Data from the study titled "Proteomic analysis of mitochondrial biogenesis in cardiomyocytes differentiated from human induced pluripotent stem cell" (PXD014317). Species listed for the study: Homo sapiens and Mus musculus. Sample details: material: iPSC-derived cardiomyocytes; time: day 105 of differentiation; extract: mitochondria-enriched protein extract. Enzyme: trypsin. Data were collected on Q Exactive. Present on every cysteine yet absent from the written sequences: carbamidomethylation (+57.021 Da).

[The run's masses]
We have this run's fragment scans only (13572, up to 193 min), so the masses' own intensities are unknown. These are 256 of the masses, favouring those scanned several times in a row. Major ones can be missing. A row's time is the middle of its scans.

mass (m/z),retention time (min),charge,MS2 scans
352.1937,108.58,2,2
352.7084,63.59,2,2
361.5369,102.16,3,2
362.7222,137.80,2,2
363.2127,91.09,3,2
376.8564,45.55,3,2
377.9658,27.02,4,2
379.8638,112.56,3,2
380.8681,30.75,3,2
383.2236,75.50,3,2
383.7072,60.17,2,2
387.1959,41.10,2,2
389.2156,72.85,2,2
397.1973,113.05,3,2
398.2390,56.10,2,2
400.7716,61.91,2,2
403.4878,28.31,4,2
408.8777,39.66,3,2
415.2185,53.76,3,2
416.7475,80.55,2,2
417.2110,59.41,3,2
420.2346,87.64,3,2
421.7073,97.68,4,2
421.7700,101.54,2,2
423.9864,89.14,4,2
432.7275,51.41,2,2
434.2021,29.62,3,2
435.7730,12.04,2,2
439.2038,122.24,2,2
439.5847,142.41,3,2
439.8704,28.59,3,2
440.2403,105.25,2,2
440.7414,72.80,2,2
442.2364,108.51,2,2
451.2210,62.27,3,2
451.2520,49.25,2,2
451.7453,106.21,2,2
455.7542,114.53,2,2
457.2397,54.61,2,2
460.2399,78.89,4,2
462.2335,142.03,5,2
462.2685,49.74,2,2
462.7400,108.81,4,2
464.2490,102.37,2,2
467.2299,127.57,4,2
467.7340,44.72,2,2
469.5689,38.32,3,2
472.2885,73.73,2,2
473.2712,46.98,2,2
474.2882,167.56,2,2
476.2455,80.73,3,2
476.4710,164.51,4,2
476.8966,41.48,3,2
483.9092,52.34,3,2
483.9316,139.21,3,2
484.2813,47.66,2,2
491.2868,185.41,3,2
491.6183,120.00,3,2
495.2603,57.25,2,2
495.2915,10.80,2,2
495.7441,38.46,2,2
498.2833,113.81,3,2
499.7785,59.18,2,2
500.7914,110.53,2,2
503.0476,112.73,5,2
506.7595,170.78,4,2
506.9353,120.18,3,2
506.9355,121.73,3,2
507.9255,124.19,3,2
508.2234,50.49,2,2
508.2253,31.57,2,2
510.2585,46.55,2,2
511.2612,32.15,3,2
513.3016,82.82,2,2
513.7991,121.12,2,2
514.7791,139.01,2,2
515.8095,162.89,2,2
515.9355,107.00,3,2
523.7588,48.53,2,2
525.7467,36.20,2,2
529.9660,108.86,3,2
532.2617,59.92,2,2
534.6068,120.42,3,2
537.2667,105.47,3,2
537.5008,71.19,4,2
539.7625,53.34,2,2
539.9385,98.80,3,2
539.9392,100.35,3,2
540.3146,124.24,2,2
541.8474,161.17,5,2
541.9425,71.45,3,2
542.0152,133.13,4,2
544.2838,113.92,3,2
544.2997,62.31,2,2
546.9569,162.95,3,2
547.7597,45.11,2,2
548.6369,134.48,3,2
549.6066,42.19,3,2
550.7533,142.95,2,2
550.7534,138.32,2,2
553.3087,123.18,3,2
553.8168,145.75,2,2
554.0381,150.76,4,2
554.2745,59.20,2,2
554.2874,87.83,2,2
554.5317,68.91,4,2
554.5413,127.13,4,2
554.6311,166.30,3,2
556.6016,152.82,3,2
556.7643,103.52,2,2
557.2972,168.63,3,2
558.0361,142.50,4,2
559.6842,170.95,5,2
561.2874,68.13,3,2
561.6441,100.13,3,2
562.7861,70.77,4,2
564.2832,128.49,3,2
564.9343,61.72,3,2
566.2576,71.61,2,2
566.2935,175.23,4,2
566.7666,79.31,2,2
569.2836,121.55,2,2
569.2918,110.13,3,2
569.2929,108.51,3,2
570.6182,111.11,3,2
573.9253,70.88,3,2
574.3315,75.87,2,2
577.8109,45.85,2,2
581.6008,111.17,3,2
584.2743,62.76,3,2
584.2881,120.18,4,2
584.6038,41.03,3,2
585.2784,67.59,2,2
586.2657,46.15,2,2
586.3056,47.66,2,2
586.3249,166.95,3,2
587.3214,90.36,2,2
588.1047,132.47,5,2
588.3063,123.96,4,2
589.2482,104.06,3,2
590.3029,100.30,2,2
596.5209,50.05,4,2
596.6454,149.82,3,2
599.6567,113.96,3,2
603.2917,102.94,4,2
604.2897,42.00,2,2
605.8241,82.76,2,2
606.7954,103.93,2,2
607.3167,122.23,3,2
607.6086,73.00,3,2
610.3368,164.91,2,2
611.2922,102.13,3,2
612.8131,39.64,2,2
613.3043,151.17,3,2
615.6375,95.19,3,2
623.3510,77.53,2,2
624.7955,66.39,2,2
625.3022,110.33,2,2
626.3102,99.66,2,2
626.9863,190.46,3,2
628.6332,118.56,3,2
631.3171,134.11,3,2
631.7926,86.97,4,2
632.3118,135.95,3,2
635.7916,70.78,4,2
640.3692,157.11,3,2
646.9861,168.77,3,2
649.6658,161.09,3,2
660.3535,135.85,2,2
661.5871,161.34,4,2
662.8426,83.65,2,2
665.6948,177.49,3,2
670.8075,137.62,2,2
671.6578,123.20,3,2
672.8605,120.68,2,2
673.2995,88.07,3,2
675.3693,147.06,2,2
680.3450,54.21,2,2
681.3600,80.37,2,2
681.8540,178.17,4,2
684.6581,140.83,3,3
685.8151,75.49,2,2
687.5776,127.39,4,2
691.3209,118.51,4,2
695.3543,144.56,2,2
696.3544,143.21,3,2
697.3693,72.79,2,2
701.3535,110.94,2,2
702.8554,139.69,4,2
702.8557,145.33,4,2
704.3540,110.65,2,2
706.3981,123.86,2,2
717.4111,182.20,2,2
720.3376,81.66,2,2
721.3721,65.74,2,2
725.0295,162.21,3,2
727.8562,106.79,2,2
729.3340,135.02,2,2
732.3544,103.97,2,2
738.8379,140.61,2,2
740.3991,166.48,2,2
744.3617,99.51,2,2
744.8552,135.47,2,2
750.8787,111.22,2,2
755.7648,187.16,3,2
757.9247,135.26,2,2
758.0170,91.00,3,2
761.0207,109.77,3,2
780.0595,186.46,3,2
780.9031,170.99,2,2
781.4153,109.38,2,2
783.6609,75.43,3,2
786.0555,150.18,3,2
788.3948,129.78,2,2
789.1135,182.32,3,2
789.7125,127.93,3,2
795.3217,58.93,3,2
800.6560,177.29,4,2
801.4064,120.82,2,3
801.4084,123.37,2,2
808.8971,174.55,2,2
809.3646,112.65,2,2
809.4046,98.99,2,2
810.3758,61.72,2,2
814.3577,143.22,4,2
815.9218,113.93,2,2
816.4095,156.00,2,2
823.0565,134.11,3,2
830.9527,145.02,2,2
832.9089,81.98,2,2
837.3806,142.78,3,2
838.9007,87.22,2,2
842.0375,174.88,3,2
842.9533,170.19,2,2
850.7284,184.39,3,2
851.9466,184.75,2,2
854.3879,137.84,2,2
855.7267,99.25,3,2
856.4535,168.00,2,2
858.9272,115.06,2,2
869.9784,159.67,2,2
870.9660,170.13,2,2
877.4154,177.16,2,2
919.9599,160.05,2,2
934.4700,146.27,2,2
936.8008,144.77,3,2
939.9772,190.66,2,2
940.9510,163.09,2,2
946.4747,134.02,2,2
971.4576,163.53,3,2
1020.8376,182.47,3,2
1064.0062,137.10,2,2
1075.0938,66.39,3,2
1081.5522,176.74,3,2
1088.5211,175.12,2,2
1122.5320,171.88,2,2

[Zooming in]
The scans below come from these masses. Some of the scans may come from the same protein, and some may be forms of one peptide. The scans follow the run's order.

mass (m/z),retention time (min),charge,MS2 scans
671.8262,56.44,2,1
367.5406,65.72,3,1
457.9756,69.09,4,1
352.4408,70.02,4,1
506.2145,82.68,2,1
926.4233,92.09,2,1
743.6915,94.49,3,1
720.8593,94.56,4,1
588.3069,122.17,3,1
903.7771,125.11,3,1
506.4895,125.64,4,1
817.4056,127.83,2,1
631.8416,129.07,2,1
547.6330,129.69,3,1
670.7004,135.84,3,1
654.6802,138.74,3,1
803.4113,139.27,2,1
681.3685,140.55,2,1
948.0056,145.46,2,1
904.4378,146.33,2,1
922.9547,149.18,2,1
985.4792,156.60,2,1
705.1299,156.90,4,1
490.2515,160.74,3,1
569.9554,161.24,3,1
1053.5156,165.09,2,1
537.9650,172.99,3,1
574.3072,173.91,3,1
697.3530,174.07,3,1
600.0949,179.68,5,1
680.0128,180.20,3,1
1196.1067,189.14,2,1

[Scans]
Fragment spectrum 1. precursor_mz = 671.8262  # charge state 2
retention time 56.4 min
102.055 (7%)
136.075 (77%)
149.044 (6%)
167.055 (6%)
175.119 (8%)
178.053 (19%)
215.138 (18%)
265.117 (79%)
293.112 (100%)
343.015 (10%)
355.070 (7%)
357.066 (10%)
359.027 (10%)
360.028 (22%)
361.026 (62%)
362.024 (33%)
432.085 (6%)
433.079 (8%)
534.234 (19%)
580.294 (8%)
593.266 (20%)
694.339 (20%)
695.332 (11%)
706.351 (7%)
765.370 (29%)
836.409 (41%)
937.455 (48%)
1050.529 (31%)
Peptide candidates:
1) YEITAANSSGTTK | 0.99
What each peak is: [(102.055, "immonium E"), (136.075, "immonium Y"), (215.138, "internal-IT"), (265.117, "a2"), (293.112, "b2"), (580.294, "y6"), (694.339, "y7"), (765.370, "y8"), (836.409, "y9"), (937.455, "y10"), (1050.529, "y11")]

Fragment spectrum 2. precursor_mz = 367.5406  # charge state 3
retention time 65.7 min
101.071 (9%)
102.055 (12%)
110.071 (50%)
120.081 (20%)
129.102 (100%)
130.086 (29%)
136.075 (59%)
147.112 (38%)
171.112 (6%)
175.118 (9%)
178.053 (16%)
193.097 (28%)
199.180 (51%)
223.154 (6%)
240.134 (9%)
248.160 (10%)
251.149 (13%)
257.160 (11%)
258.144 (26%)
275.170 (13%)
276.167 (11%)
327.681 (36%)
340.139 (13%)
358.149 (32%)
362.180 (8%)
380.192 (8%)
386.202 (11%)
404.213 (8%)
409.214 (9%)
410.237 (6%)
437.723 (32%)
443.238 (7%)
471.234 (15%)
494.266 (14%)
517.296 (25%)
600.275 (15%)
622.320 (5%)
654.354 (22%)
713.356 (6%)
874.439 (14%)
Peptide candidates:
1) IIGYHLEQK | 0.99
What each peak is: [(101.071, "immonium Q"), (102.055, "immonium E"), (110.071, "immonium H"), (129.102, "y1-H2O"), (130.086, "y1-NH3"), (136.075, "immonium Y"), (147.112, "y1"), (171.112, "internal-IG"), (199.180, "a2"), (223.154, "internal-HL-CO"), (251.149, "internal-HL"), (257.160, "y2-H2O"), (258.144, "y2-NH3"), (275.170, "y2"), (327.681, "y5^2"), (358.149, "internal-GYH"), (362.180, "internal-HLE-H2O"), (380.192, "internal-HLE"), (386.202, "y3-H2O"), (404.213, "y3"), (409.214, "y6^2"), (437.723, "y7^2"), (471.234, "internal-IGYH"), (494.266, "y8^2"), (517.296, "y4"), (654.354, "y5"), (874.439, "y7")]

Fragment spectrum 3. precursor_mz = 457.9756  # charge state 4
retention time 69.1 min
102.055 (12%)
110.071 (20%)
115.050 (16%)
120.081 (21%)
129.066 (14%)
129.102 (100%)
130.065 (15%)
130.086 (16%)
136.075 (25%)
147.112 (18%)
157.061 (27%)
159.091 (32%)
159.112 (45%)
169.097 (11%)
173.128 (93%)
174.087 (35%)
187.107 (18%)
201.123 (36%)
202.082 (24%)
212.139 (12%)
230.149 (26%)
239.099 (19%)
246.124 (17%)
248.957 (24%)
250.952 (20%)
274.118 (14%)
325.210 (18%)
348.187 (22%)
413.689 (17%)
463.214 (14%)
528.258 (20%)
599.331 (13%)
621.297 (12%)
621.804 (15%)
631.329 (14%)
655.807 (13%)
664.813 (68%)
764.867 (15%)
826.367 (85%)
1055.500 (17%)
Peptide candidates:
1) NSVSLSWTKPEHDGGSK | 0.99
What each peak is: [(102.055, "immonium E"), (110.071, "immonium H"), (115.050, "internal-GG"), (129.102, "y1-H2O"), (130.086, "y1-NH3"), (147.112, "y1"), (159.091, "immonium W"), (159.112, "internal-SV-CO"), (169.097, "internal-SV-H2O"), (173.128, "internal-SL-CO"), (174.087, "a2"), (187.107, "internal-SV"), (201.123, "internal-SL"), (202.082, "b2"), (212.139, "internal-TK-H2O"), (230.149, "internal-TK"), (246.124, "internal-SW-CO"), (274.118, "internal-SW"), (348.187, "y4"), (413.689, "y8^2"), (463.214, "y5"), (528.258, "y10^2"), (621.297, "y11^2"), (621.804, "y11^2 13C"), (655.807, "y12-H2O^2"), (664.813, "y12^2"), (764.867, "y14^2"), (826.367, "y8"), (1055.500, "y10")]

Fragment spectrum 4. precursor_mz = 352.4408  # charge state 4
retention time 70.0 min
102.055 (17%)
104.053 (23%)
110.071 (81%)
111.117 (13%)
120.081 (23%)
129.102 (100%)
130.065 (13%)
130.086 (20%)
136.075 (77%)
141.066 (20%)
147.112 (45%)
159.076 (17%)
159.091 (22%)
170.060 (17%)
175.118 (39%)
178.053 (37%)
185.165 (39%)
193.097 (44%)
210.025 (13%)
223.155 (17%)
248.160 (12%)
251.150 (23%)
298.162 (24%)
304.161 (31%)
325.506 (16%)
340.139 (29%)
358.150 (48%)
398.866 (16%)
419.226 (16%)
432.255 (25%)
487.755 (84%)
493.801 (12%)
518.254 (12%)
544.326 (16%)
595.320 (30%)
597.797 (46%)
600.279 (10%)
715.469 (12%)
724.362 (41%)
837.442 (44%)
Peptide candidates:
1) VIGYHLEYKER | 0.99
What each peak is: [(102.055, "immonium E"), (110.071, "immonium H"), (136.075, "immonium Y"), (175.118, "y1"), (185.165, "a2"), (223.155, "internal-HL-CO"), (251.150, "internal-HL"), (298.162, "y4^2"), (304.161, "y2"), (325.506, "y7^3"), (358.150, "internal-GYH"), (398.866, "y9^3"), (419.226, "y6^2"), (432.255, "y3"), (487.755, "y7^2"), (595.320, "y4"), (597.797, "y9^2"), (724.362, "y5"), (837.442, "y6")]

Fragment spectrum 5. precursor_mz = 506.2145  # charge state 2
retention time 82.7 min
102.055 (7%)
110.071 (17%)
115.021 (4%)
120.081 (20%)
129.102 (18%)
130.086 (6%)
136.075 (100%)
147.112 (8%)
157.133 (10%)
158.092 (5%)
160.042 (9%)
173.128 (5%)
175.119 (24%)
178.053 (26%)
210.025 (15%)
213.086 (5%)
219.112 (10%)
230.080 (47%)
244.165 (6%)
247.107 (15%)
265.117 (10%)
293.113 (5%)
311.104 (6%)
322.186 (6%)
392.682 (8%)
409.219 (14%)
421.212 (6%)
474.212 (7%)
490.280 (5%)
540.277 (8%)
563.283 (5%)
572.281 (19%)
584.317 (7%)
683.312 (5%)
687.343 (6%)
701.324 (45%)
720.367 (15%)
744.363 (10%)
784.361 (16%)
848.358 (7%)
Peptide candidates:
1) YM[Oxidation]EYSFR | 0.99
What each peak is: [(102.055, "immonium E"), (120.081, "immonium F"), (136.075, "immonium Y"), (158.092, "y1-NH3"), (175.119, "y1"), (247.107, "b2-CH4SO"), (265.117, "internal-EY-CO"), (293.113, "internal-EY"), (311.104, "b2"), (322.186, "y2"), (409.219, "y3"), (474.212, "parent-CH4SO^2"), (572.281, "y4"), (683.312, "y5-H2O"), (701.324, "y5"), (784.361, "y6-CH4SO"), (848.358, "y6")]

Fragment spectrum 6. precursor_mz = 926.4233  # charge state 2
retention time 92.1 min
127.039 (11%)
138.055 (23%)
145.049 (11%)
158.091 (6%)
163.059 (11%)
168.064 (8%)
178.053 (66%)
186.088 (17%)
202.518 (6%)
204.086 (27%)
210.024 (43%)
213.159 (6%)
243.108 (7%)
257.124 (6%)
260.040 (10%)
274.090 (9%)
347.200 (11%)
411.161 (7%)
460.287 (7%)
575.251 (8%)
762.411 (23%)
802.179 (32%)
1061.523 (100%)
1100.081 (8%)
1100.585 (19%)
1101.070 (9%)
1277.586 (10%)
Peptide candidates:
1) NAAGNFSEPSDSSGAITAR | 0.90
What each peak is: [(158.091, "a2"), (186.088, "b2"), (243.108, "internal-AGN"), (257.124, "b3"), (347.200, "y3"), (411.161, "b5-NH3"), (460.287, "y4"), (575.251, "b6"), (762.411, "y8"), (1061.523, "y11"), (1277.586, "y13")]

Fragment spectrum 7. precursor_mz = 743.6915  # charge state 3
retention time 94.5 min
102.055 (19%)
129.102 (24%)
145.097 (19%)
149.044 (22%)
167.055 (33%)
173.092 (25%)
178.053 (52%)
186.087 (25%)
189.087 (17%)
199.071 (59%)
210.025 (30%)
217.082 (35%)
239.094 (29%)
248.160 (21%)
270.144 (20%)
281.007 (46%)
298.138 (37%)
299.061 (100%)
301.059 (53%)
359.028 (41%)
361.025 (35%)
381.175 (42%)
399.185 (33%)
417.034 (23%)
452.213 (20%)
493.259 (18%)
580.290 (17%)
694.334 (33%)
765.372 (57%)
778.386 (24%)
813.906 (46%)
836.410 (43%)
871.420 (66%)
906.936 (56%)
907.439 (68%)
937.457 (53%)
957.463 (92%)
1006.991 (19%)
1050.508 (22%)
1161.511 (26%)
Compared with scan 1, the neutral mass is about 886.41 Da heavier. Recurring here: scan 1's y6, y7, y8, y9 and y10.
Peptide candidates:
1) ESVTADAGRYEITAANSSGTTK | 0.99
What each peak is: [(102.055, "a1"), (129.102, "y1-H2O"), (145.097, "internal-TA-CO"), (173.092, "internal-TA"), (186.087, "internal-AN"), (189.087, "a2"), (199.071, "b2-H2O"), (217.082, "b2"), (248.160, "y2"), (298.138, "b3-H2O"), (399.185, "b4-H2O"), (493.259, "y5"), (580.290, "y6"), (694.334, "y7"), (765.372, "y8"), (778.386, "y15^2"), (813.906, "y16^2"), (836.410, "y9"), (871.420, "y17^2"), (906.936, "y18^2"), (907.439, "y18^2 13C"), (937.457, "y10"), (957.463, "y19^2"), (1006.991, "y20^2"), (1050.508, "y21^2"), (1161.511, "b11-H2O")]

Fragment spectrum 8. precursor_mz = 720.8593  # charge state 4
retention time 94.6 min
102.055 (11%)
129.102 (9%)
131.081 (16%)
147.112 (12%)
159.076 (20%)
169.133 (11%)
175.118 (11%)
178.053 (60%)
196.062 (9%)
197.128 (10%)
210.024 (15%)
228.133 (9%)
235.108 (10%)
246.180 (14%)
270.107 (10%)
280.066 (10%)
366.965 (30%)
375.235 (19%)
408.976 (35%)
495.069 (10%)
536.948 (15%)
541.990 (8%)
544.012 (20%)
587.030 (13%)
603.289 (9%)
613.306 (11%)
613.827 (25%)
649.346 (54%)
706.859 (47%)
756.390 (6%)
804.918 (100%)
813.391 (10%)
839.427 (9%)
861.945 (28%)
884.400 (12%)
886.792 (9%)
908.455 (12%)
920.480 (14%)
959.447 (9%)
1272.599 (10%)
Peptide candidates:
1) ASEASRPIM[Oxidation]AQNPVDAPGRPEVTDVTR | 0.90
What each peak is: [(102.055, "immonium E"), (131.081, "a2"), (159.076, "b2"), (169.133, "internal-PV-CO"), (175.118, "y1"), (197.128, "internal-PV"), (270.107, "b3-H2O"), (375.235, "y3"), (536.948, "y15^3"), (613.827, "y11^2"), (649.346, "y12^2"), (706.859, "y13^2"), (756.390, "y14^2"), (804.918, "y15^2"), (861.945, "y16^2"), (1272.599, "b12")]

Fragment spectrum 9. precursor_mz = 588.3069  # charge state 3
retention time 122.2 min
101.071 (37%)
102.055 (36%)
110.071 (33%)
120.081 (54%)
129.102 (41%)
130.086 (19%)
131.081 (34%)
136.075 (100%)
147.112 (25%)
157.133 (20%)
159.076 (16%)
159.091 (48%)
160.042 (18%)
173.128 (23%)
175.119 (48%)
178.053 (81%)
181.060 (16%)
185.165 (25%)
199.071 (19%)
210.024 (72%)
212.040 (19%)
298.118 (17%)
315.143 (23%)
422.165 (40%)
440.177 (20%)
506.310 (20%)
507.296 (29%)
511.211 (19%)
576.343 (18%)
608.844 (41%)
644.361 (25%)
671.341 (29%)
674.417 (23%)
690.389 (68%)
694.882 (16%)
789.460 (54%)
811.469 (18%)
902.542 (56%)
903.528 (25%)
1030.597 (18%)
Peptide candidates:
1) ESGTTAWQLVNSSVKR | 0.99
What each peak is: [(101.071, "immonium Q"), (102.055, "a1"), (159.091, "immonium W"), (175.119, "y1"), (199.071, "b2-H2O"), (507.296, "y9-NH3^2"), (576.343, "y5"), (608.844, "y10^2"), (644.361, "y11^2"), (690.389, "y6"), (694.882, "y12^2"), (789.460, "y7"), (902.542, "y8"), (1030.597, "y9")]

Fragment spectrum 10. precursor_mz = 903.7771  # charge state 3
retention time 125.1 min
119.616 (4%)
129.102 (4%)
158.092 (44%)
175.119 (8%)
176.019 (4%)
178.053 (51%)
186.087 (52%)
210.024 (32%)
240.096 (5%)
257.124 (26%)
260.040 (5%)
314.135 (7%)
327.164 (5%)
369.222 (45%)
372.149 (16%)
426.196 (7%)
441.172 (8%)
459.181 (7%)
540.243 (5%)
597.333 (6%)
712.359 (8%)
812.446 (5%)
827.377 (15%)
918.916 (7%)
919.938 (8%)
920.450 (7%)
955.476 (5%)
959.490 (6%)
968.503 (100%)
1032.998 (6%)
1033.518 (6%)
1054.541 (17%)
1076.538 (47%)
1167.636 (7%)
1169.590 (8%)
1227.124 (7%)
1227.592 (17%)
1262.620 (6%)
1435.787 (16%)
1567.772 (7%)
Peptide candidates:
1) NAADSVSEPSESTGPIIVKDDVEPPR | 0.99
What each peak is: [(158.092, "a2"), (175.119, "y1"), (186.087, "b2"), (240.096, "b3-NH3"), (257.124, "b3"), (314.135, "internal-SEP"), (369.222, "y3"), (372.149, "b4"), (441.172, "b5-H2O"), (459.181, "b5"), (540.243, "b6-H2O"), (597.333, "y5"), (712.359, "y6"), (827.377, "y7"), (955.476, "y8"), (959.490, "y18-H2O^2"), (968.503, "y18^2"), (1054.541, "y9"), (1076.538, "y20^2"), (1167.636, "y10"), (1169.590, "y22^2"), (1262.620, "y24^2")]

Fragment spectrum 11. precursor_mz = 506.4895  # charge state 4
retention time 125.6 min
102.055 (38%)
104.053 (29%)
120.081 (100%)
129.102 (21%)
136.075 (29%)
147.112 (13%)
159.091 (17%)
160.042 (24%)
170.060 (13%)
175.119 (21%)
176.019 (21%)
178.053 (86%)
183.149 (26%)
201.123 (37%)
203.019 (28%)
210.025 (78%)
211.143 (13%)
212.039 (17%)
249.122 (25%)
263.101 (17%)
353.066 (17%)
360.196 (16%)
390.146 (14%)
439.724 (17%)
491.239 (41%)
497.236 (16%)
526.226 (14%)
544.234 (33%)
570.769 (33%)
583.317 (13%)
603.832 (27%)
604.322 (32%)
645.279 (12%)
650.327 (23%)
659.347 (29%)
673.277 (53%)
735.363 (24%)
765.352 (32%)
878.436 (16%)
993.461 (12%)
Peptide candidates:
1) EREEEPLFDIDSEMRK | 0.99
What each peak is: [(102.055, "a1"), (104.053, "immonium M"), (120.081, "immonium F"), (129.102, "y1-H2O"), (147.112, "y1"), (439.724, "y7^2"), (497.236, "y8^2"), (526.226, "b4-H2O"), (544.234, "b4"), (570.769, "y9^2"), (645.279, "a5"), (650.327, "y5"), (673.277, "b5"), (765.352, "y6"), (878.436, "y7"), (993.461, "y8")]

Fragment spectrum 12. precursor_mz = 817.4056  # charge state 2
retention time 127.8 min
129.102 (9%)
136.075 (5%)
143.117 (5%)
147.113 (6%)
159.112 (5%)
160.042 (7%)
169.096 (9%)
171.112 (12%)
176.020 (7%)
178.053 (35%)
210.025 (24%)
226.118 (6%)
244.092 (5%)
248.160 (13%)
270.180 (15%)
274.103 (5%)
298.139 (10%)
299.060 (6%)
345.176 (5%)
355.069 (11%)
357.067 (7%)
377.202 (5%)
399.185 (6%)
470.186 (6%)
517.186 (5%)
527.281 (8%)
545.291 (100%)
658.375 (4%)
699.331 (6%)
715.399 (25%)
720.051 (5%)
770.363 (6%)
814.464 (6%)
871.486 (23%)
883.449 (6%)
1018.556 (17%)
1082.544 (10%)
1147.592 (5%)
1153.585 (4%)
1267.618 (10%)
Peptide candidates:
1) VSGENEFGVGIPAETK | 0.99
What each peak is: [(129.102, "y1-H2O"), (143.117, "internal-GI-CO"), (147.113, "y1"), (159.112, "a2"), (169.096, "b2-H2O"), (171.112, "internal-GI"), (226.118, "b3-H2O"), (244.092, "internal-EN"), (248.160, "y2"), (270.180, "internal-VGI"), (274.103, "internal-SGE"), (298.139, "internal-PAE"), (377.202, "y3"), (399.185, "internal-PAET"), (470.186, "b5-NH3"), (527.281, "y5-H2O"), (545.291, "y5"), (658.375, "y6"), (715.399, "y7"), (814.464, "y8"), (871.486, "y9"), (1018.556, "y10"), (1147.592, "y11")]

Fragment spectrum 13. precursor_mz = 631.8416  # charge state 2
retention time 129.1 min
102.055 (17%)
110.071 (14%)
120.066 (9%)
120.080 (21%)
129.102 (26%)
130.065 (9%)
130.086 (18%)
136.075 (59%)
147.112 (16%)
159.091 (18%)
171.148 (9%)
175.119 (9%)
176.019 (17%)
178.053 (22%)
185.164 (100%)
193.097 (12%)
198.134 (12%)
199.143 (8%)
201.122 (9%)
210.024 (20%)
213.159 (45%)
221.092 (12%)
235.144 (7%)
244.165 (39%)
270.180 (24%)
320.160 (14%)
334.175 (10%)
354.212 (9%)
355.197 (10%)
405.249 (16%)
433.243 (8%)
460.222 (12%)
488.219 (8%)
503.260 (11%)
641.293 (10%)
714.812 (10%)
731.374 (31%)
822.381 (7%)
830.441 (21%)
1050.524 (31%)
Peptide candidates:
1) VLGYVVEMQPK | 0.99
What each peak is: [(102.055, "immonium E"), (129.102, "y1-H2O"), (130.086, "y1-NH3"), (136.075, "immonium Y"), (147.112, "y1"), (171.148, "internal-VV-CO"), (185.164, "a2"), (193.097, "internal-GY-CO"), (199.143, "internal-VV"), (213.159, "b2"), (221.092, "internal-GY"), (244.165, "y2"), (270.180, "b3"), (320.160, "internal-GYV"), (334.175, "internal-LGY"), (354.212, "y3-H2O"), (355.197, "y3-NH3"), (405.249, "a4"), (433.243, "b4"), (488.219, "internal-VEMQ"), (503.260, "y4"), (731.374, "y6"), (830.441, "y7"), (1050.524, "y9")]

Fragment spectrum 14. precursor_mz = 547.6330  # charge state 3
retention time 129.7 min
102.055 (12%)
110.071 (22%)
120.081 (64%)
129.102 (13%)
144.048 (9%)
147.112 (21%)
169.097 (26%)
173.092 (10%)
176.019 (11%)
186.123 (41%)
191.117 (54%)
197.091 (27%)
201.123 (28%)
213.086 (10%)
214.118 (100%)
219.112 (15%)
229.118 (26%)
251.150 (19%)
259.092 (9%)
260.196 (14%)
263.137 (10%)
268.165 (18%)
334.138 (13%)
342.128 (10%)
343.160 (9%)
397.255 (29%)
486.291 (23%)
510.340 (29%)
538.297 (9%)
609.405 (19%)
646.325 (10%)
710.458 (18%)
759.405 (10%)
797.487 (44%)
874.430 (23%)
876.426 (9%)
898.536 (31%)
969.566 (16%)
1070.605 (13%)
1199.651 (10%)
Peptide candidates:
1) VNVEETATSTVLHIK | 0.99
What each peak is: [(102.055, "immonium E"), (110.071, "immonium H"), (129.102, "y1-H2O"), (147.112, "y1"), (173.092, "internal-TA"), (186.123, "a2"), (197.091, "b2-NH3"), (201.123, "internal-TV"), (214.118, "b2"), (229.118, "internal-VE"), (251.150, "internal-LH"), (259.092, "internal-EE"), (260.196, "y2"), (343.160, "internal-NVE"), (397.255, "y3"), (510.340, "y4"), (609.405, "y5"), (710.458, "y6"), (797.487, "y7"), (898.536, "y8"), (969.566, "y9"), (1070.605, "y10"), (1199.651, "y11")]

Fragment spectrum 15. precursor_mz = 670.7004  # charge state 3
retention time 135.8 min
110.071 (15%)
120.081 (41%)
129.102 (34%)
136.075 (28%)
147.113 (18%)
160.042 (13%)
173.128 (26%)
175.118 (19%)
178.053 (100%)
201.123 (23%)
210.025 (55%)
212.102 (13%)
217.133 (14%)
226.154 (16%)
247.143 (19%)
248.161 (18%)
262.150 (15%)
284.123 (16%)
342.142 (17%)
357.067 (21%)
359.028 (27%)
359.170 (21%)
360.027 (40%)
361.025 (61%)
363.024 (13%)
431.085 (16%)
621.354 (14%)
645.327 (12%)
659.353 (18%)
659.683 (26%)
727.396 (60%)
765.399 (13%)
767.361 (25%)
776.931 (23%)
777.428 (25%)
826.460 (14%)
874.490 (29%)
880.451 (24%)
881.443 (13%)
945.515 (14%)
Peptide candidates:
1) NPFVVPDAPKAPEVTTVTK | 0.99
What each peak is: [(120.081, "immonium F"), (129.102, "y1-H2O"), (147.113, "y1"), (212.102, "b2"), (248.161, "y2"), (284.123, "internal-PDA"), (342.142, "b3-NH3"), (359.170, "b3"), (621.354, "y12^2"), (727.396, "y14^2"), (776.931, "y15^2"), (777.428, "y7"), (826.460, "y16^2"), (874.490, "y8"), (945.515, "y9")]

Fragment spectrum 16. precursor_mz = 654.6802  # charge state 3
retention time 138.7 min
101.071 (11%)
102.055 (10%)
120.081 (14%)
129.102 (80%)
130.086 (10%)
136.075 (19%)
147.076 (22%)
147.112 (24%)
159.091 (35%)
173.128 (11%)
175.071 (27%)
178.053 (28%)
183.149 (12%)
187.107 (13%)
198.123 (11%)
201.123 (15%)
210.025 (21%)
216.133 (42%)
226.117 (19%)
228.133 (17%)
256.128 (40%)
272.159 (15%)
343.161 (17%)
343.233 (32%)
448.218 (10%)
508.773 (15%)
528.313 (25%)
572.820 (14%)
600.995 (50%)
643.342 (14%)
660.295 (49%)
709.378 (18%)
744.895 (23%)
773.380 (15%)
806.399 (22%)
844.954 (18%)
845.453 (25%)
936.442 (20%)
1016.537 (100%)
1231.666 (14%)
Peptide candidates:
1) SSVSLAWSKPIYDGGAPVK | 0.99
What each peak is: [(129.102, "y1-H2O"), (130.086, "y1-NH3"), (136.075, "immonium Y"), (147.076, "a2"), (147.112, "y1"), (159.091, "immonium W"), (173.128, "internal-SL-CO"), (175.071, "b2"), (187.107, "internal-SV"), (198.123, "internal-SK-H2O"), (201.123, "internal-SL"), (216.133, "internal-SK"), (226.117, "internal-GAP"), (256.128, "b3-H2O"), (272.159, "internal-SLA"), (343.161, "b4-H2O"), (343.233, "y3"), (508.773, "y10^2"), (528.313, "y6"), (572.820, "y11^2"), (643.342, "y7"), (709.378, "y13^2"), (744.895, "y14^2"), (806.399, "y8"), (844.954, "y16^2"), (845.453, "y16^2 13C"), (1016.537, "y10"), (1231.666, "y12")]

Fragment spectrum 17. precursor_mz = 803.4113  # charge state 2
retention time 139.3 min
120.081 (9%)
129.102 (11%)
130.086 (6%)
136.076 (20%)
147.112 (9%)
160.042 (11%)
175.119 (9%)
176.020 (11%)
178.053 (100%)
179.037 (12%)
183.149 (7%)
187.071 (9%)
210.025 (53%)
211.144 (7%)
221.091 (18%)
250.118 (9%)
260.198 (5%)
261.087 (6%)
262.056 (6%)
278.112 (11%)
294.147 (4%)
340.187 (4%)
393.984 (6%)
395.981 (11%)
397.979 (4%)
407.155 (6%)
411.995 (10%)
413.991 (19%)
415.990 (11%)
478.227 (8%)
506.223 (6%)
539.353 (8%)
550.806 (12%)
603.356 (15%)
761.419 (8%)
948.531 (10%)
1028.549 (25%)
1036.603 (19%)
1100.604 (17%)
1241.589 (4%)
Peptide candidates:
1) YGVGEPLESAPVLM[Oxidation]K | 0.90
What each peak is: [(129.102, "y1-H2O"), (130.086, "y1-NH3"), (136.076, "immonium Y"), (147.112, "y1"), (221.091, "b2"), (294.147, "y2"), (340.187, "internal-EPL"), (478.227, "a5"), (506.223, "b5"), (539.353, "y5-CH4SO"), (550.806, "y10^2"), (603.356, "y5"), (761.419, "y7"), (1036.603, "y10-CH4SO"), (1100.604, "y10")]

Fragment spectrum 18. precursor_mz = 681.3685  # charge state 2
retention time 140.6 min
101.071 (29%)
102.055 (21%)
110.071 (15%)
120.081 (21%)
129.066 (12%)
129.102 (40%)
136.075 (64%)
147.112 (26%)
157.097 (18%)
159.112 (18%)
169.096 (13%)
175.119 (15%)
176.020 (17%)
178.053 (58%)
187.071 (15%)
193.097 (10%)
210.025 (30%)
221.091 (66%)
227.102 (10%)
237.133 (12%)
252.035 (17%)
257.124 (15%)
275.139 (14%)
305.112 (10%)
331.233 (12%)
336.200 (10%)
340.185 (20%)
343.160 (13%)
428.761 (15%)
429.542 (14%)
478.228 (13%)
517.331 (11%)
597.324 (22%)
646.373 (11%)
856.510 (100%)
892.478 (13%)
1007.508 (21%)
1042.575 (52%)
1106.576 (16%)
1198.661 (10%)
Peptide candidates:
1) YGVGEPLESVAIK | 0.99
What each peak is: [(102.055, "immonium E"), (129.102, "y1-H2O"), (136.075, "immonium Y"), (147.112, "y1"), (157.097, "internal-GV"), (187.071, "internal-GE"), (193.097, "a2"), (221.091, "b2"), (227.102, "internal-EP"), (331.233, "y3"), (340.185, "internal-EPL"), (343.160, "internal-GVGE"), (428.761, "y8^2"), (517.331, "y5"), (597.324, "internal-PLESVA"), (646.373, "y6"), (856.510, "y8"), (1042.575, "y10"), (1198.661, "y12")]

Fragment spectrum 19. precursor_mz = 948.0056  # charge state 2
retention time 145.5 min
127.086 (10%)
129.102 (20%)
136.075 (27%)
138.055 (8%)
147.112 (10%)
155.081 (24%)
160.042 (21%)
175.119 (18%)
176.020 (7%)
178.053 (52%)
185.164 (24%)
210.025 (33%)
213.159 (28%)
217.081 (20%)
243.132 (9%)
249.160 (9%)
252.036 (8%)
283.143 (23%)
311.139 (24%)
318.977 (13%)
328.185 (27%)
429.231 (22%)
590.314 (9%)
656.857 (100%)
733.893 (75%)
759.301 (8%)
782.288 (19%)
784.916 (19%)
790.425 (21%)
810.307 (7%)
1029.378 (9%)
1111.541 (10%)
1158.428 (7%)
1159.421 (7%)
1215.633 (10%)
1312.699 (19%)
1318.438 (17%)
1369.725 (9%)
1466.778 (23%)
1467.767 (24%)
Peptide candidates:
1) VLDTPGPPTNITVQDVTK | 0.90
What each peak is: [(127.086, "internal-PG-CO"), (129.102, "y1-H2O"), (147.112, "y1"), (155.081, "internal-PG"), (185.164, "a2"), (213.159, "b2"), (217.081, "internal-DT"), (328.185, "b3"), (429.231, "b4"), (590.314, "y5"), (656.857, "y12^2"), (733.893, "y14^2"), (790.425, "y7"), (1312.699, "y12"), (1369.725, "y13"), (1466.778, "y14")]

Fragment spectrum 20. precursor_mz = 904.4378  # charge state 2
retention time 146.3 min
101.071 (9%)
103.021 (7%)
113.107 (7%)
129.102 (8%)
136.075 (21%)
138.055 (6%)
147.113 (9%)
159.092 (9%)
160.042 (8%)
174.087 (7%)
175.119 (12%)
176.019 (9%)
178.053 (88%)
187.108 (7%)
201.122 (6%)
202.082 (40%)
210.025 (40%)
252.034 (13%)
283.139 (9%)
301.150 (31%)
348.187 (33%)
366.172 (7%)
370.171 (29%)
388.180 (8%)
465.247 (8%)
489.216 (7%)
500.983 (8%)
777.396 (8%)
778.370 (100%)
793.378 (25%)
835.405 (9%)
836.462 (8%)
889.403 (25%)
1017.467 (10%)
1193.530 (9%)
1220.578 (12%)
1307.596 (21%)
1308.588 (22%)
Peptide candidates:
1) NSVSLSWQQPAFDGGSK | 0.90
What each peak is: [(101.071, "immonium Q"), (129.102, "y1-H2O"), (147.113, "y1"), (159.092, "immonium W"), (174.087, "a2"), (187.108, "internal-SV"), (201.122, "internal-SL"), (202.082, "b2"), (283.139, "b3-H2O"), (301.150, "b3"), (348.187, "y4"), (370.171, "b4-H2O"), (388.180, "b4"), (778.370, "y8"), (889.403, "y9-NH3"), (1017.467, "y10-NH3"), (1220.578, "y11"), (1307.596, "y12")]

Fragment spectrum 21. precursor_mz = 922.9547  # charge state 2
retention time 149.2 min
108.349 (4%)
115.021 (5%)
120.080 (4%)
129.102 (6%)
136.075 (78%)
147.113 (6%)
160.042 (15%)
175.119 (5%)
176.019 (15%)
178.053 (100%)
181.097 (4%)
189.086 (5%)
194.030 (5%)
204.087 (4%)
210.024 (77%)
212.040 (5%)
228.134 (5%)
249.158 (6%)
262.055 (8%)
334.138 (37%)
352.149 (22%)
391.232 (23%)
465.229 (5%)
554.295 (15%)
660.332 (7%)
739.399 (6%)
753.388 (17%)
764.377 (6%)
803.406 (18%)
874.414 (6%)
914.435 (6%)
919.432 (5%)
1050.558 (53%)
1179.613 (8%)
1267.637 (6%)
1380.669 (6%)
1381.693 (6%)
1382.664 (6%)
Peptide candidates:
1) STYLNSEPTVAQYPFK | 0.99
What each peak is: [(120.080, "immonium F"), (129.102, "y1-H2O"), (136.075, "immonium Y"), (147.113, "y1"), (189.086, "b2"), (228.134, "internal-LN"), (334.138, "b3-H2O"), (352.149, "b3"), (391.232, "y3"), (465.229, "b4"), (554.295, "y4"), (660.332, "internal-PTVAQY"), (753.388, "y6"), (914.435, "parent-NH3^2"), (1050.558, "y9"), (1179.613, "y10"), (1380.669, "y12")]

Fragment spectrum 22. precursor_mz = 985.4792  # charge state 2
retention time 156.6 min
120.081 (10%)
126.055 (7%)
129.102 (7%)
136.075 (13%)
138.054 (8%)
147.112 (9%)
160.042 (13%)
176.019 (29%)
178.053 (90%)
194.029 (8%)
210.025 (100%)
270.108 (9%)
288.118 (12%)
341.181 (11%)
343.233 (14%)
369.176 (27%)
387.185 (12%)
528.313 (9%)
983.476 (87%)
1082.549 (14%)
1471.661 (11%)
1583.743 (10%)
Peptide candidates:
1) ESAVLSWDVPENDGGAPVK | 0.90
What each peak is: [(129.102, "y1-H2O"), (147.112, "y1"), (270.108, "b3-H2O"), (288.118, "b3"), (343.233, "y3"), (369.176, "b4-H2O"), (387.185, "b4"), (528.313, "y6"), (983.476, "y10"), (1082.549, "y11")]

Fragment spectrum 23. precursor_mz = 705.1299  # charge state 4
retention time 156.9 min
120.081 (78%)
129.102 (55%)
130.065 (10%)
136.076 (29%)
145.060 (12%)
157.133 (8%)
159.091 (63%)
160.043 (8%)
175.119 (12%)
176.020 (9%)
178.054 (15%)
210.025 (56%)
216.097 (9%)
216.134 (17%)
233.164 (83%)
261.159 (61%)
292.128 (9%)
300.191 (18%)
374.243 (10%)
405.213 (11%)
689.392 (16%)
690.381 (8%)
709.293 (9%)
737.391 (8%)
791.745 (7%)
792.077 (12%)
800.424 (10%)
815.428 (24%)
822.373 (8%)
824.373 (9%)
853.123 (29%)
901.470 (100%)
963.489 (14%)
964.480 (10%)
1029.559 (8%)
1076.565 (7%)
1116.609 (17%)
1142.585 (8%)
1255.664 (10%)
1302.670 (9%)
Peptide candidates:
1) LFIAYQGRPTPTAVWSKPDSNLSLR | 0.45
2) LFIAYQGRPTPTAVWSKPDSNLSIR | 0.45
The sequence fits with Ile and with Leu.
What each peak is for the leading candidate: [(120.081, "immonium F"), (136.076, "immonium Y"), (159.091, "immonium W"), (175.119, "y1"), (216.134, "internal-SK"), (233.164, "a2"), (261.159, "b2"), (292.128, "internal-YQ"), (374.243, "b3"), (689.392, "y6"), (737.391, "y20^3"), (791.745, "y21^3"), (792.077, "y21^3 13C"), (815.428, "y22^3"), (853.123, "y23^3"), (901.470, "y8"), (1029.559, "y9"), (1116.609, "y10"), (1302.670, "y11")]

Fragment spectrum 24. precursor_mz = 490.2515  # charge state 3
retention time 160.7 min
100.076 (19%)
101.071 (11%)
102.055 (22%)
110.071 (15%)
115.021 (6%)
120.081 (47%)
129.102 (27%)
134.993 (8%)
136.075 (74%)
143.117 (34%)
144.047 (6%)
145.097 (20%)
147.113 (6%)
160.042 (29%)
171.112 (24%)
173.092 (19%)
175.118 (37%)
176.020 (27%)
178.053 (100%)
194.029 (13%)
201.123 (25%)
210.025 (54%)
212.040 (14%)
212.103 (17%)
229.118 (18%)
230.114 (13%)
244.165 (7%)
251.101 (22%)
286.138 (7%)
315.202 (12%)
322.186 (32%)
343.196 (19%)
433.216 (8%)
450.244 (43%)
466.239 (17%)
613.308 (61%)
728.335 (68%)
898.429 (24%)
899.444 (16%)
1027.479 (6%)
Peptide candidates:
1) ATGLVEGLDYQFR | 0.99
What each peak is: [(101.071, "immonium Q"), (102.055, "immonium E"), (120.081, "immonium F"), (136.075, "immonium Y"), (143.117, "internal-GL-CO"), (145.097, "a2"), (171.112, "internal-GL"), (173.092, "b2"), (175.118, "y1"), (201.123, "internal-VE-CO"), (212.103, "b3-H2O"), (229.118, "internal-VE"), (230.114, "b3"), (286.138, "internal-VEG"), (315.202, "a4"), (322.186, "y2"), (343.196, "b4"), (433.216, "y3-NH3"), (450.244, "y3"), (613.308, "y4"), (728.335, "y5"), (1027.479, "y8")]

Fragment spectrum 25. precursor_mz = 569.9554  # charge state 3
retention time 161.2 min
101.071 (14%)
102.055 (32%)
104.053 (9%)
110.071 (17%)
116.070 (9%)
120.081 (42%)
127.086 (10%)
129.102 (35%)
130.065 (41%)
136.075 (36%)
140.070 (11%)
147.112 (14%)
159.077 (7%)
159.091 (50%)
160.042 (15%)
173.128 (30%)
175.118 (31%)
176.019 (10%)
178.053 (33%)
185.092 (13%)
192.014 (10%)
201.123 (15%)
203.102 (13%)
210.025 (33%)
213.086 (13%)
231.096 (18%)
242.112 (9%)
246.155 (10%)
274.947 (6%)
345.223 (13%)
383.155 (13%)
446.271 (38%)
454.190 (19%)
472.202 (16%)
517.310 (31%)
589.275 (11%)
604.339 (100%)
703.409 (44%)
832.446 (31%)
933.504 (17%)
Peptide candidates:
1) ETSTAVWTEVSATVAR | 0.99
What each peak is: [(102.055, "a1"), (159.077, "internal-SA"), (159.091, "immonium W"), (173.128, "internal-TV-CO"), (175.118, "y1"), (201.123, "internal-TV"), (203.102, "a2"), (213.086, "b2-H2O"), (231.096, "b2"), (246.155, "y2"), (345.223, "y3"), (446.271, "y4"), (472.202, "b5-H2O"), (517.310, "y5"), (589.275, "b6"), (604.339, "y6"), (703.409, "y7"), (832.446, "y8"), (933.504, "y9")]

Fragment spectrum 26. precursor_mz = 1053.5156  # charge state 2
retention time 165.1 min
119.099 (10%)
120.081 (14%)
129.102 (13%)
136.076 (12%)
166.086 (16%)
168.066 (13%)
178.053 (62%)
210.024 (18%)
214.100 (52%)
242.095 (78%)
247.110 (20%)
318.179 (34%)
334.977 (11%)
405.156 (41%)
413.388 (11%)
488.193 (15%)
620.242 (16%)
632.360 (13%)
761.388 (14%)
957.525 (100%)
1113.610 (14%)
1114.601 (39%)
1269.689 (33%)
Peptide candidates:
1) VM[Oxidation]AENEFGVGVPVETVDAVK | 0.90
What each peak is: [(120.081, "immonium F"), (129.102, "y1-H2O"), (247.110, "b2"), (632.360, "y6"), (957.525, "y9"), (1113.610, "y11"), (1269.689, "y13")]

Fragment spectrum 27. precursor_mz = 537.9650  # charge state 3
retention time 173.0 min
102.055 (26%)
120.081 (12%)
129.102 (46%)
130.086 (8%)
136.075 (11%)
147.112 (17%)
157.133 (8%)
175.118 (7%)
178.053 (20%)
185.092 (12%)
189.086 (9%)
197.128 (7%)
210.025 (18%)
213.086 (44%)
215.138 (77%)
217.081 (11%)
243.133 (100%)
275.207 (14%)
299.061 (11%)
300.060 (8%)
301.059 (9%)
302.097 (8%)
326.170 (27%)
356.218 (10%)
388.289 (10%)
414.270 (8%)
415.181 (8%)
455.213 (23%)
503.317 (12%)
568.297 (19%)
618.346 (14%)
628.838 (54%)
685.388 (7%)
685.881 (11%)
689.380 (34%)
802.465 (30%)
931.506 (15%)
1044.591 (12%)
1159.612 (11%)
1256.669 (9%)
Peptide candidates:
1) IEIPDLELADDLKK | 0.50
2) LEIPDLELADDLKK | 0.50
The sequence fits with Ile and with Leu.
What each peak is for the leading candidate: [(102.055, "immonium E"), (129.102, "y1-H2O"), (130.086, "y1-NH3"), (147.112, "y1"), (185.092, "internal-PD-CO"), (213.086, "internal-PD"), (215.138, "a2"), (243.133, "b2"), (275.207, "y2"), (302.097, "internal-ADD"), (326.170, "internal-IPD"), (356.218, "b3"), (388.289, "y3"), (415.181, "internal-LADD"), (455.213, "internal-EIPD"), (503.317, "y4"), (568.297, "b5"), (618.346, "y5"), (628.838, "y11^2"), (689.380, "y6"), (802.465, "y7"), (931.506, "y8"), (1044.591, "y9"), (1159.612, "y10"), (1256.669, "y11")]

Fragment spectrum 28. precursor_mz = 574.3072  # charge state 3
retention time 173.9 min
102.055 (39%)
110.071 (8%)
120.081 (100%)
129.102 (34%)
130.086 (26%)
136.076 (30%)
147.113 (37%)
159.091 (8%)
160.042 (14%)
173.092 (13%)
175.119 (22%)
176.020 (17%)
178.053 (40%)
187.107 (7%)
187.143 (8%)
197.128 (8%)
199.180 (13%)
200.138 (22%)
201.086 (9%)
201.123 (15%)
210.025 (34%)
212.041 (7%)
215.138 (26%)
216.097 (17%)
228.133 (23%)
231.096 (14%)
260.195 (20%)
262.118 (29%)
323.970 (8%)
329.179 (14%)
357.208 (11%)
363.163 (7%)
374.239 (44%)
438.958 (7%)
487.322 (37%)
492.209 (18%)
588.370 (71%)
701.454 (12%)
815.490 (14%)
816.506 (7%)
Peptide candidates:
1) FNTEITAENLTINLK | 0.99
What each peak is: [(102.055, "immonium E"), (120.081, "immonium F"), (129.102, "y1-H2O"), (130.086, "y1-NH3"), (147.113, "y1"), (173.092, "internal-TA"), (187.143, "internal-IT-CO"), (197.128, "internal-IT-H2O"), (200.138, "internal-NL-CO"), (201.086, "internal-AE"), (215.138, "internal-IT"), (216.097, "internal-NT"), (228.133, "internal-NL"), (231.096, "internal-TE"), (260.195, "y2"), (262.118, "b2"), (329.179, "internal-NLT"), (357.208, "y3-NH3"), (363.163, "b3"), (374.239, "y3"), (487.322, "y4"), (492.209, "b4"), (588.370, "y5"), (701.454, "y6"), (815.490, "y7")]

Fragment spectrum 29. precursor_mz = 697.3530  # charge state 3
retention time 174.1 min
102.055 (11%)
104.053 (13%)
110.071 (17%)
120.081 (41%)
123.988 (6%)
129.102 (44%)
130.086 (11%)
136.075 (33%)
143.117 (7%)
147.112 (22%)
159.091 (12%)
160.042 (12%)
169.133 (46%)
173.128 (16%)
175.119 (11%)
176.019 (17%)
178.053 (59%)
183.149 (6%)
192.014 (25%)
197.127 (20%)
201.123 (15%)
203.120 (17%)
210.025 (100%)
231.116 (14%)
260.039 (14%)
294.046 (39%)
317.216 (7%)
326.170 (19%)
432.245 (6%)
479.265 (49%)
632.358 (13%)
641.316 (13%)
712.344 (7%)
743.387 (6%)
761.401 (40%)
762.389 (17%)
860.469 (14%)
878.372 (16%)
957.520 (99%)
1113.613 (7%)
Compared with scan 26, this peptide measures about 15.98 Da lighter. Shared peaks include scan 26's y6, y9 and y11.
Peptide candidates:
1) VMAENEFGVGVPVETVDAVK | 0.99
What each peak is: [(102.055, "immonium E"), (104.053, "immonium M"), (120.081, "immonium F"), (129.102, "y1-H2O"), (130.086, "y1-NH3"), (147.112, "y1"), (203.120, "a2"), (231.116, "b2"), (317.216, "y3"), (326.170, "internal-PVE"), (432.245, "y4"), (479.265, "y9^2"), (632.358, "y6"), (641.316, "internal-PVETVD"), (743.387, "y7-H2O"), (761.401, "y7"), (860.469, "y8"), (878.372, "b8"), (957.520, "y9"), (1113.613, "y11")]

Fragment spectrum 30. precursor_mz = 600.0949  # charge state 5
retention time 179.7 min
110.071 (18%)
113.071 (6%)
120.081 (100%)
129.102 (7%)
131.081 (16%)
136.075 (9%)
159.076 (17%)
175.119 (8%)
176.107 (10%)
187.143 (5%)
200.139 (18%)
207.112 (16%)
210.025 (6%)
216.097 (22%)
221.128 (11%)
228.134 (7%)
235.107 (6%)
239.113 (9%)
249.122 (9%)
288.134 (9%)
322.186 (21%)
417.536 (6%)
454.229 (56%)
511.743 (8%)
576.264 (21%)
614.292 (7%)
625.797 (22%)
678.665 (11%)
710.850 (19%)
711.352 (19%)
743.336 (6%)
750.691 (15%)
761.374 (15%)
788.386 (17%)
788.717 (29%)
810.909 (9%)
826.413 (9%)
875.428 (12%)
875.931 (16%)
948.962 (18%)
Peptide candidates:
1) ASFTNIIDTHFEVTGLVEDHRYEFR | 0.99
What each peak is: [(110.071, "immonium H"), (120.081, "immonium F"), (131.081, "a2"), (136.075, "immonium Y"), (159.076, "b2"), (175.119, "y1"), (200.139, "internal-NI-CO"), (207.112, "internal-SF-CO"), (216.097, "internal-TN"), (221.128, "internal-FT-CO"), (228.134, "internal-NI"), (235.107, "internal-SF"), (239.113, "internal-TH"), (249.122, "internal-FT"), (288.134, "b3-H2O"), (322.186, "y2"), (417.536, "y9^3"), (454.229, "y6^2"), (511.743, "y7^2"), (576.264, "y8^2"), (614.292, "y4"), (625.797, "y9^2"), (678.665, "y16^3"), (710.850, "y11^2"), (711.352, "y11^2 13C"), (750.691, "y18^3"), (761.374, "y12^2"), (788.386, "y19^3"), (788.717, "y19^3 13C"), (810.909, "y13^2"), (875.428, "y14^2"), (875.931, "y14^2 13C"), (948.962, "y15^2")]

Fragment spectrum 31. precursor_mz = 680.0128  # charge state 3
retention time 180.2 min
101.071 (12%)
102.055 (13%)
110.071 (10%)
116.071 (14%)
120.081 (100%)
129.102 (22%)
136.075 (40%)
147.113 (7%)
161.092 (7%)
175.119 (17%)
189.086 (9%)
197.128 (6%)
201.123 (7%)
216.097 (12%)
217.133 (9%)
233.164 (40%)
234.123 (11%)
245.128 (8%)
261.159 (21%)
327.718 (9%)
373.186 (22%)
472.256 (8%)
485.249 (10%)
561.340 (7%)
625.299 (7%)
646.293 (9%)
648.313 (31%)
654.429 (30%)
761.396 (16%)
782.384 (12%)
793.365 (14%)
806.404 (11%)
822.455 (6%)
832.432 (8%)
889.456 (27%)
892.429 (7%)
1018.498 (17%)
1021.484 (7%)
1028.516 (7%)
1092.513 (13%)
Peptide candidates:
1) TSFKVENLTEGAIYYFR | 0.99
What each peak is: [(102.055, "immonium E"), (120.081, "immonium F"), (136.075, "immonium Y"), (161.092, "a2"), (175.119, "y1"), (189.086, "b2"), (485.249, "y3"), (648.313, "y4"), (761.396, "y5"), (806.404, "b7"), (832.432, "y6"), (889.456, "y7"), (1018.498, "y8")]

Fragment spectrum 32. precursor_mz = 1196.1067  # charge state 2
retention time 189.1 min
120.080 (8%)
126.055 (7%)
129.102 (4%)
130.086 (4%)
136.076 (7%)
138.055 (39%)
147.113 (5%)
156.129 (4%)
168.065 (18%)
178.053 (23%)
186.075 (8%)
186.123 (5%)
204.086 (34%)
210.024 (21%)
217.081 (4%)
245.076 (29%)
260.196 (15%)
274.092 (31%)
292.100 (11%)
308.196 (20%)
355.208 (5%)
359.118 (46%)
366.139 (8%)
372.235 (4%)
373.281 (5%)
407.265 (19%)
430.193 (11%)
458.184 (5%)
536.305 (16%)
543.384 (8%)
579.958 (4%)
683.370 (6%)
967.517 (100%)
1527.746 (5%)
Peptide candidates:
1) DENVPPIVEFGPEYFDGLIIK | 0.90
What each peak is: [(120.080, "immonium F"), (129.102, "y1-H2O"), (130.086, "y1-NH3"), (136.076, "immonium Y"), (147.113, "y1"), (217.081, "a2"), (245.076, "b2"), (260.196, "y2"), (308.196, "internal-PPI"), (359.118, "b3"), (373.281, "y3"), (407.265, "internal-VPPI"), (430.193, "a4"), (458.184, "b4"), (536.305, "internal-PPIVE"), (543.384, "y5"), (683.370, "internal-PPIVEF"), (967.517, "y17^2"), (1527.746, "y13")]

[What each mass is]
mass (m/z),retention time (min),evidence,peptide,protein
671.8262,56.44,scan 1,YEITAANSSGTTK,TTN
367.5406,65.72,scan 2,IIGYHLEQK,TTN
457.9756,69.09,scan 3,NSVSLSWTKPEHDGGSK,TTN
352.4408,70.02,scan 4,VIGYHLEYKER,TTN
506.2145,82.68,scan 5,YM[Oxidation]EYSFR,TTN
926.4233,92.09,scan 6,NAAGNFSEPSDSSGAITAR,TTN
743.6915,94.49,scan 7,ESVTADAGRYEITAANSSGTTK,TTN
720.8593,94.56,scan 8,ASEASRPIM[Oxidation]AQNPVDAPGRPEVTDVTR,TTN
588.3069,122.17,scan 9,ESGTTAWQLVNSSVKR,TTN
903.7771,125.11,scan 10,NAADSVSEPSESTGPIIVKDDVEPPR,TTN
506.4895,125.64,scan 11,EREEEPLFDIDSEMRK,TTN
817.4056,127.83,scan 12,VSGENEFGVGIPAETK,TTN
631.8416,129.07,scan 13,VLGYVVEMQPK,TTN
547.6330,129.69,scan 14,VNVEETATSTVLHIK,TTN
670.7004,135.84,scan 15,NPFVVPDAPKAPEVTTVTK,TTN
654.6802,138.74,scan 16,SSVSLAWSKPIYDGGAPVK,TTN
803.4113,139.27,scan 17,YGVGEPLESAPVLM[Oxidation]K,TTN
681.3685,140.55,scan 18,YGVGEPLESVAIK,TTN
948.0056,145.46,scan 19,VLDTPGPPTNITVQDVTK,TTN
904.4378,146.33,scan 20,NSVSLSWQQPAFDGGSK,TTN
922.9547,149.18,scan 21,STYLNSEPTVAQYPFK,TTN
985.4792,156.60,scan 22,ESAVLSWDVPENDGGAPVK,TTN
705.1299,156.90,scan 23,LFIAYQGRPTPTAVWSKPDSNLSLR (I or L uncertain),TTN
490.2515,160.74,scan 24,ATGLVEGLDYQFR,TTN
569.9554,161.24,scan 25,ETSTAVWTEVSATVAR,TTN
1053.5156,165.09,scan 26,VM[Oxidation]AENEFGVGVPVETVDAVK,TTN
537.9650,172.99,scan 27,IEIPDLELADDLKK (I or L uncertain),TTN
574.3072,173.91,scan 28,FNTEITAENLTINLK,TTN
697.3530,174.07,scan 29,VMAENEFGVGVPVETVDAVK,TTN
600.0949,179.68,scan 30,ASFTNIIDTHFEVTGLVEDHRYEFR,TTN
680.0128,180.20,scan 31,TSFKVENLTEGAIYYFR,TTN
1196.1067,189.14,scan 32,DENVPPIVEFGPEYFDGLIIK,TTN

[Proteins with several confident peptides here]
- Scans 1, 2, 3, 4, 5, 6, 7, 8, 9, 10, 11, 12, 13, 14, 15, 16, 17, 18, 19, 20, 21, 22, 23, 24, 25, 26, 27, 28, 29, 30, 31 and 32: 31 peptides of Titin (TTN, Q8WZ42). These scans cover residues 23251-23266, 23415-23439, 23659-23677, 24072-24088, 24726-24740, 25099-25135, 25171-25181, 25285-25299, 25463-25471, 25608-25626, 25944-25962, 26545-26555, 26690-26715, 26890-26902, 27106-27121, 27201-27237, 27278-27293, 27450-27486, 27538-27553, 27709-27725, 28745-28757, 28878-28898, 29304-29328, 29709-29724, 29735-29741, 29853-29879 and 30368-30381 of its 34350 residues.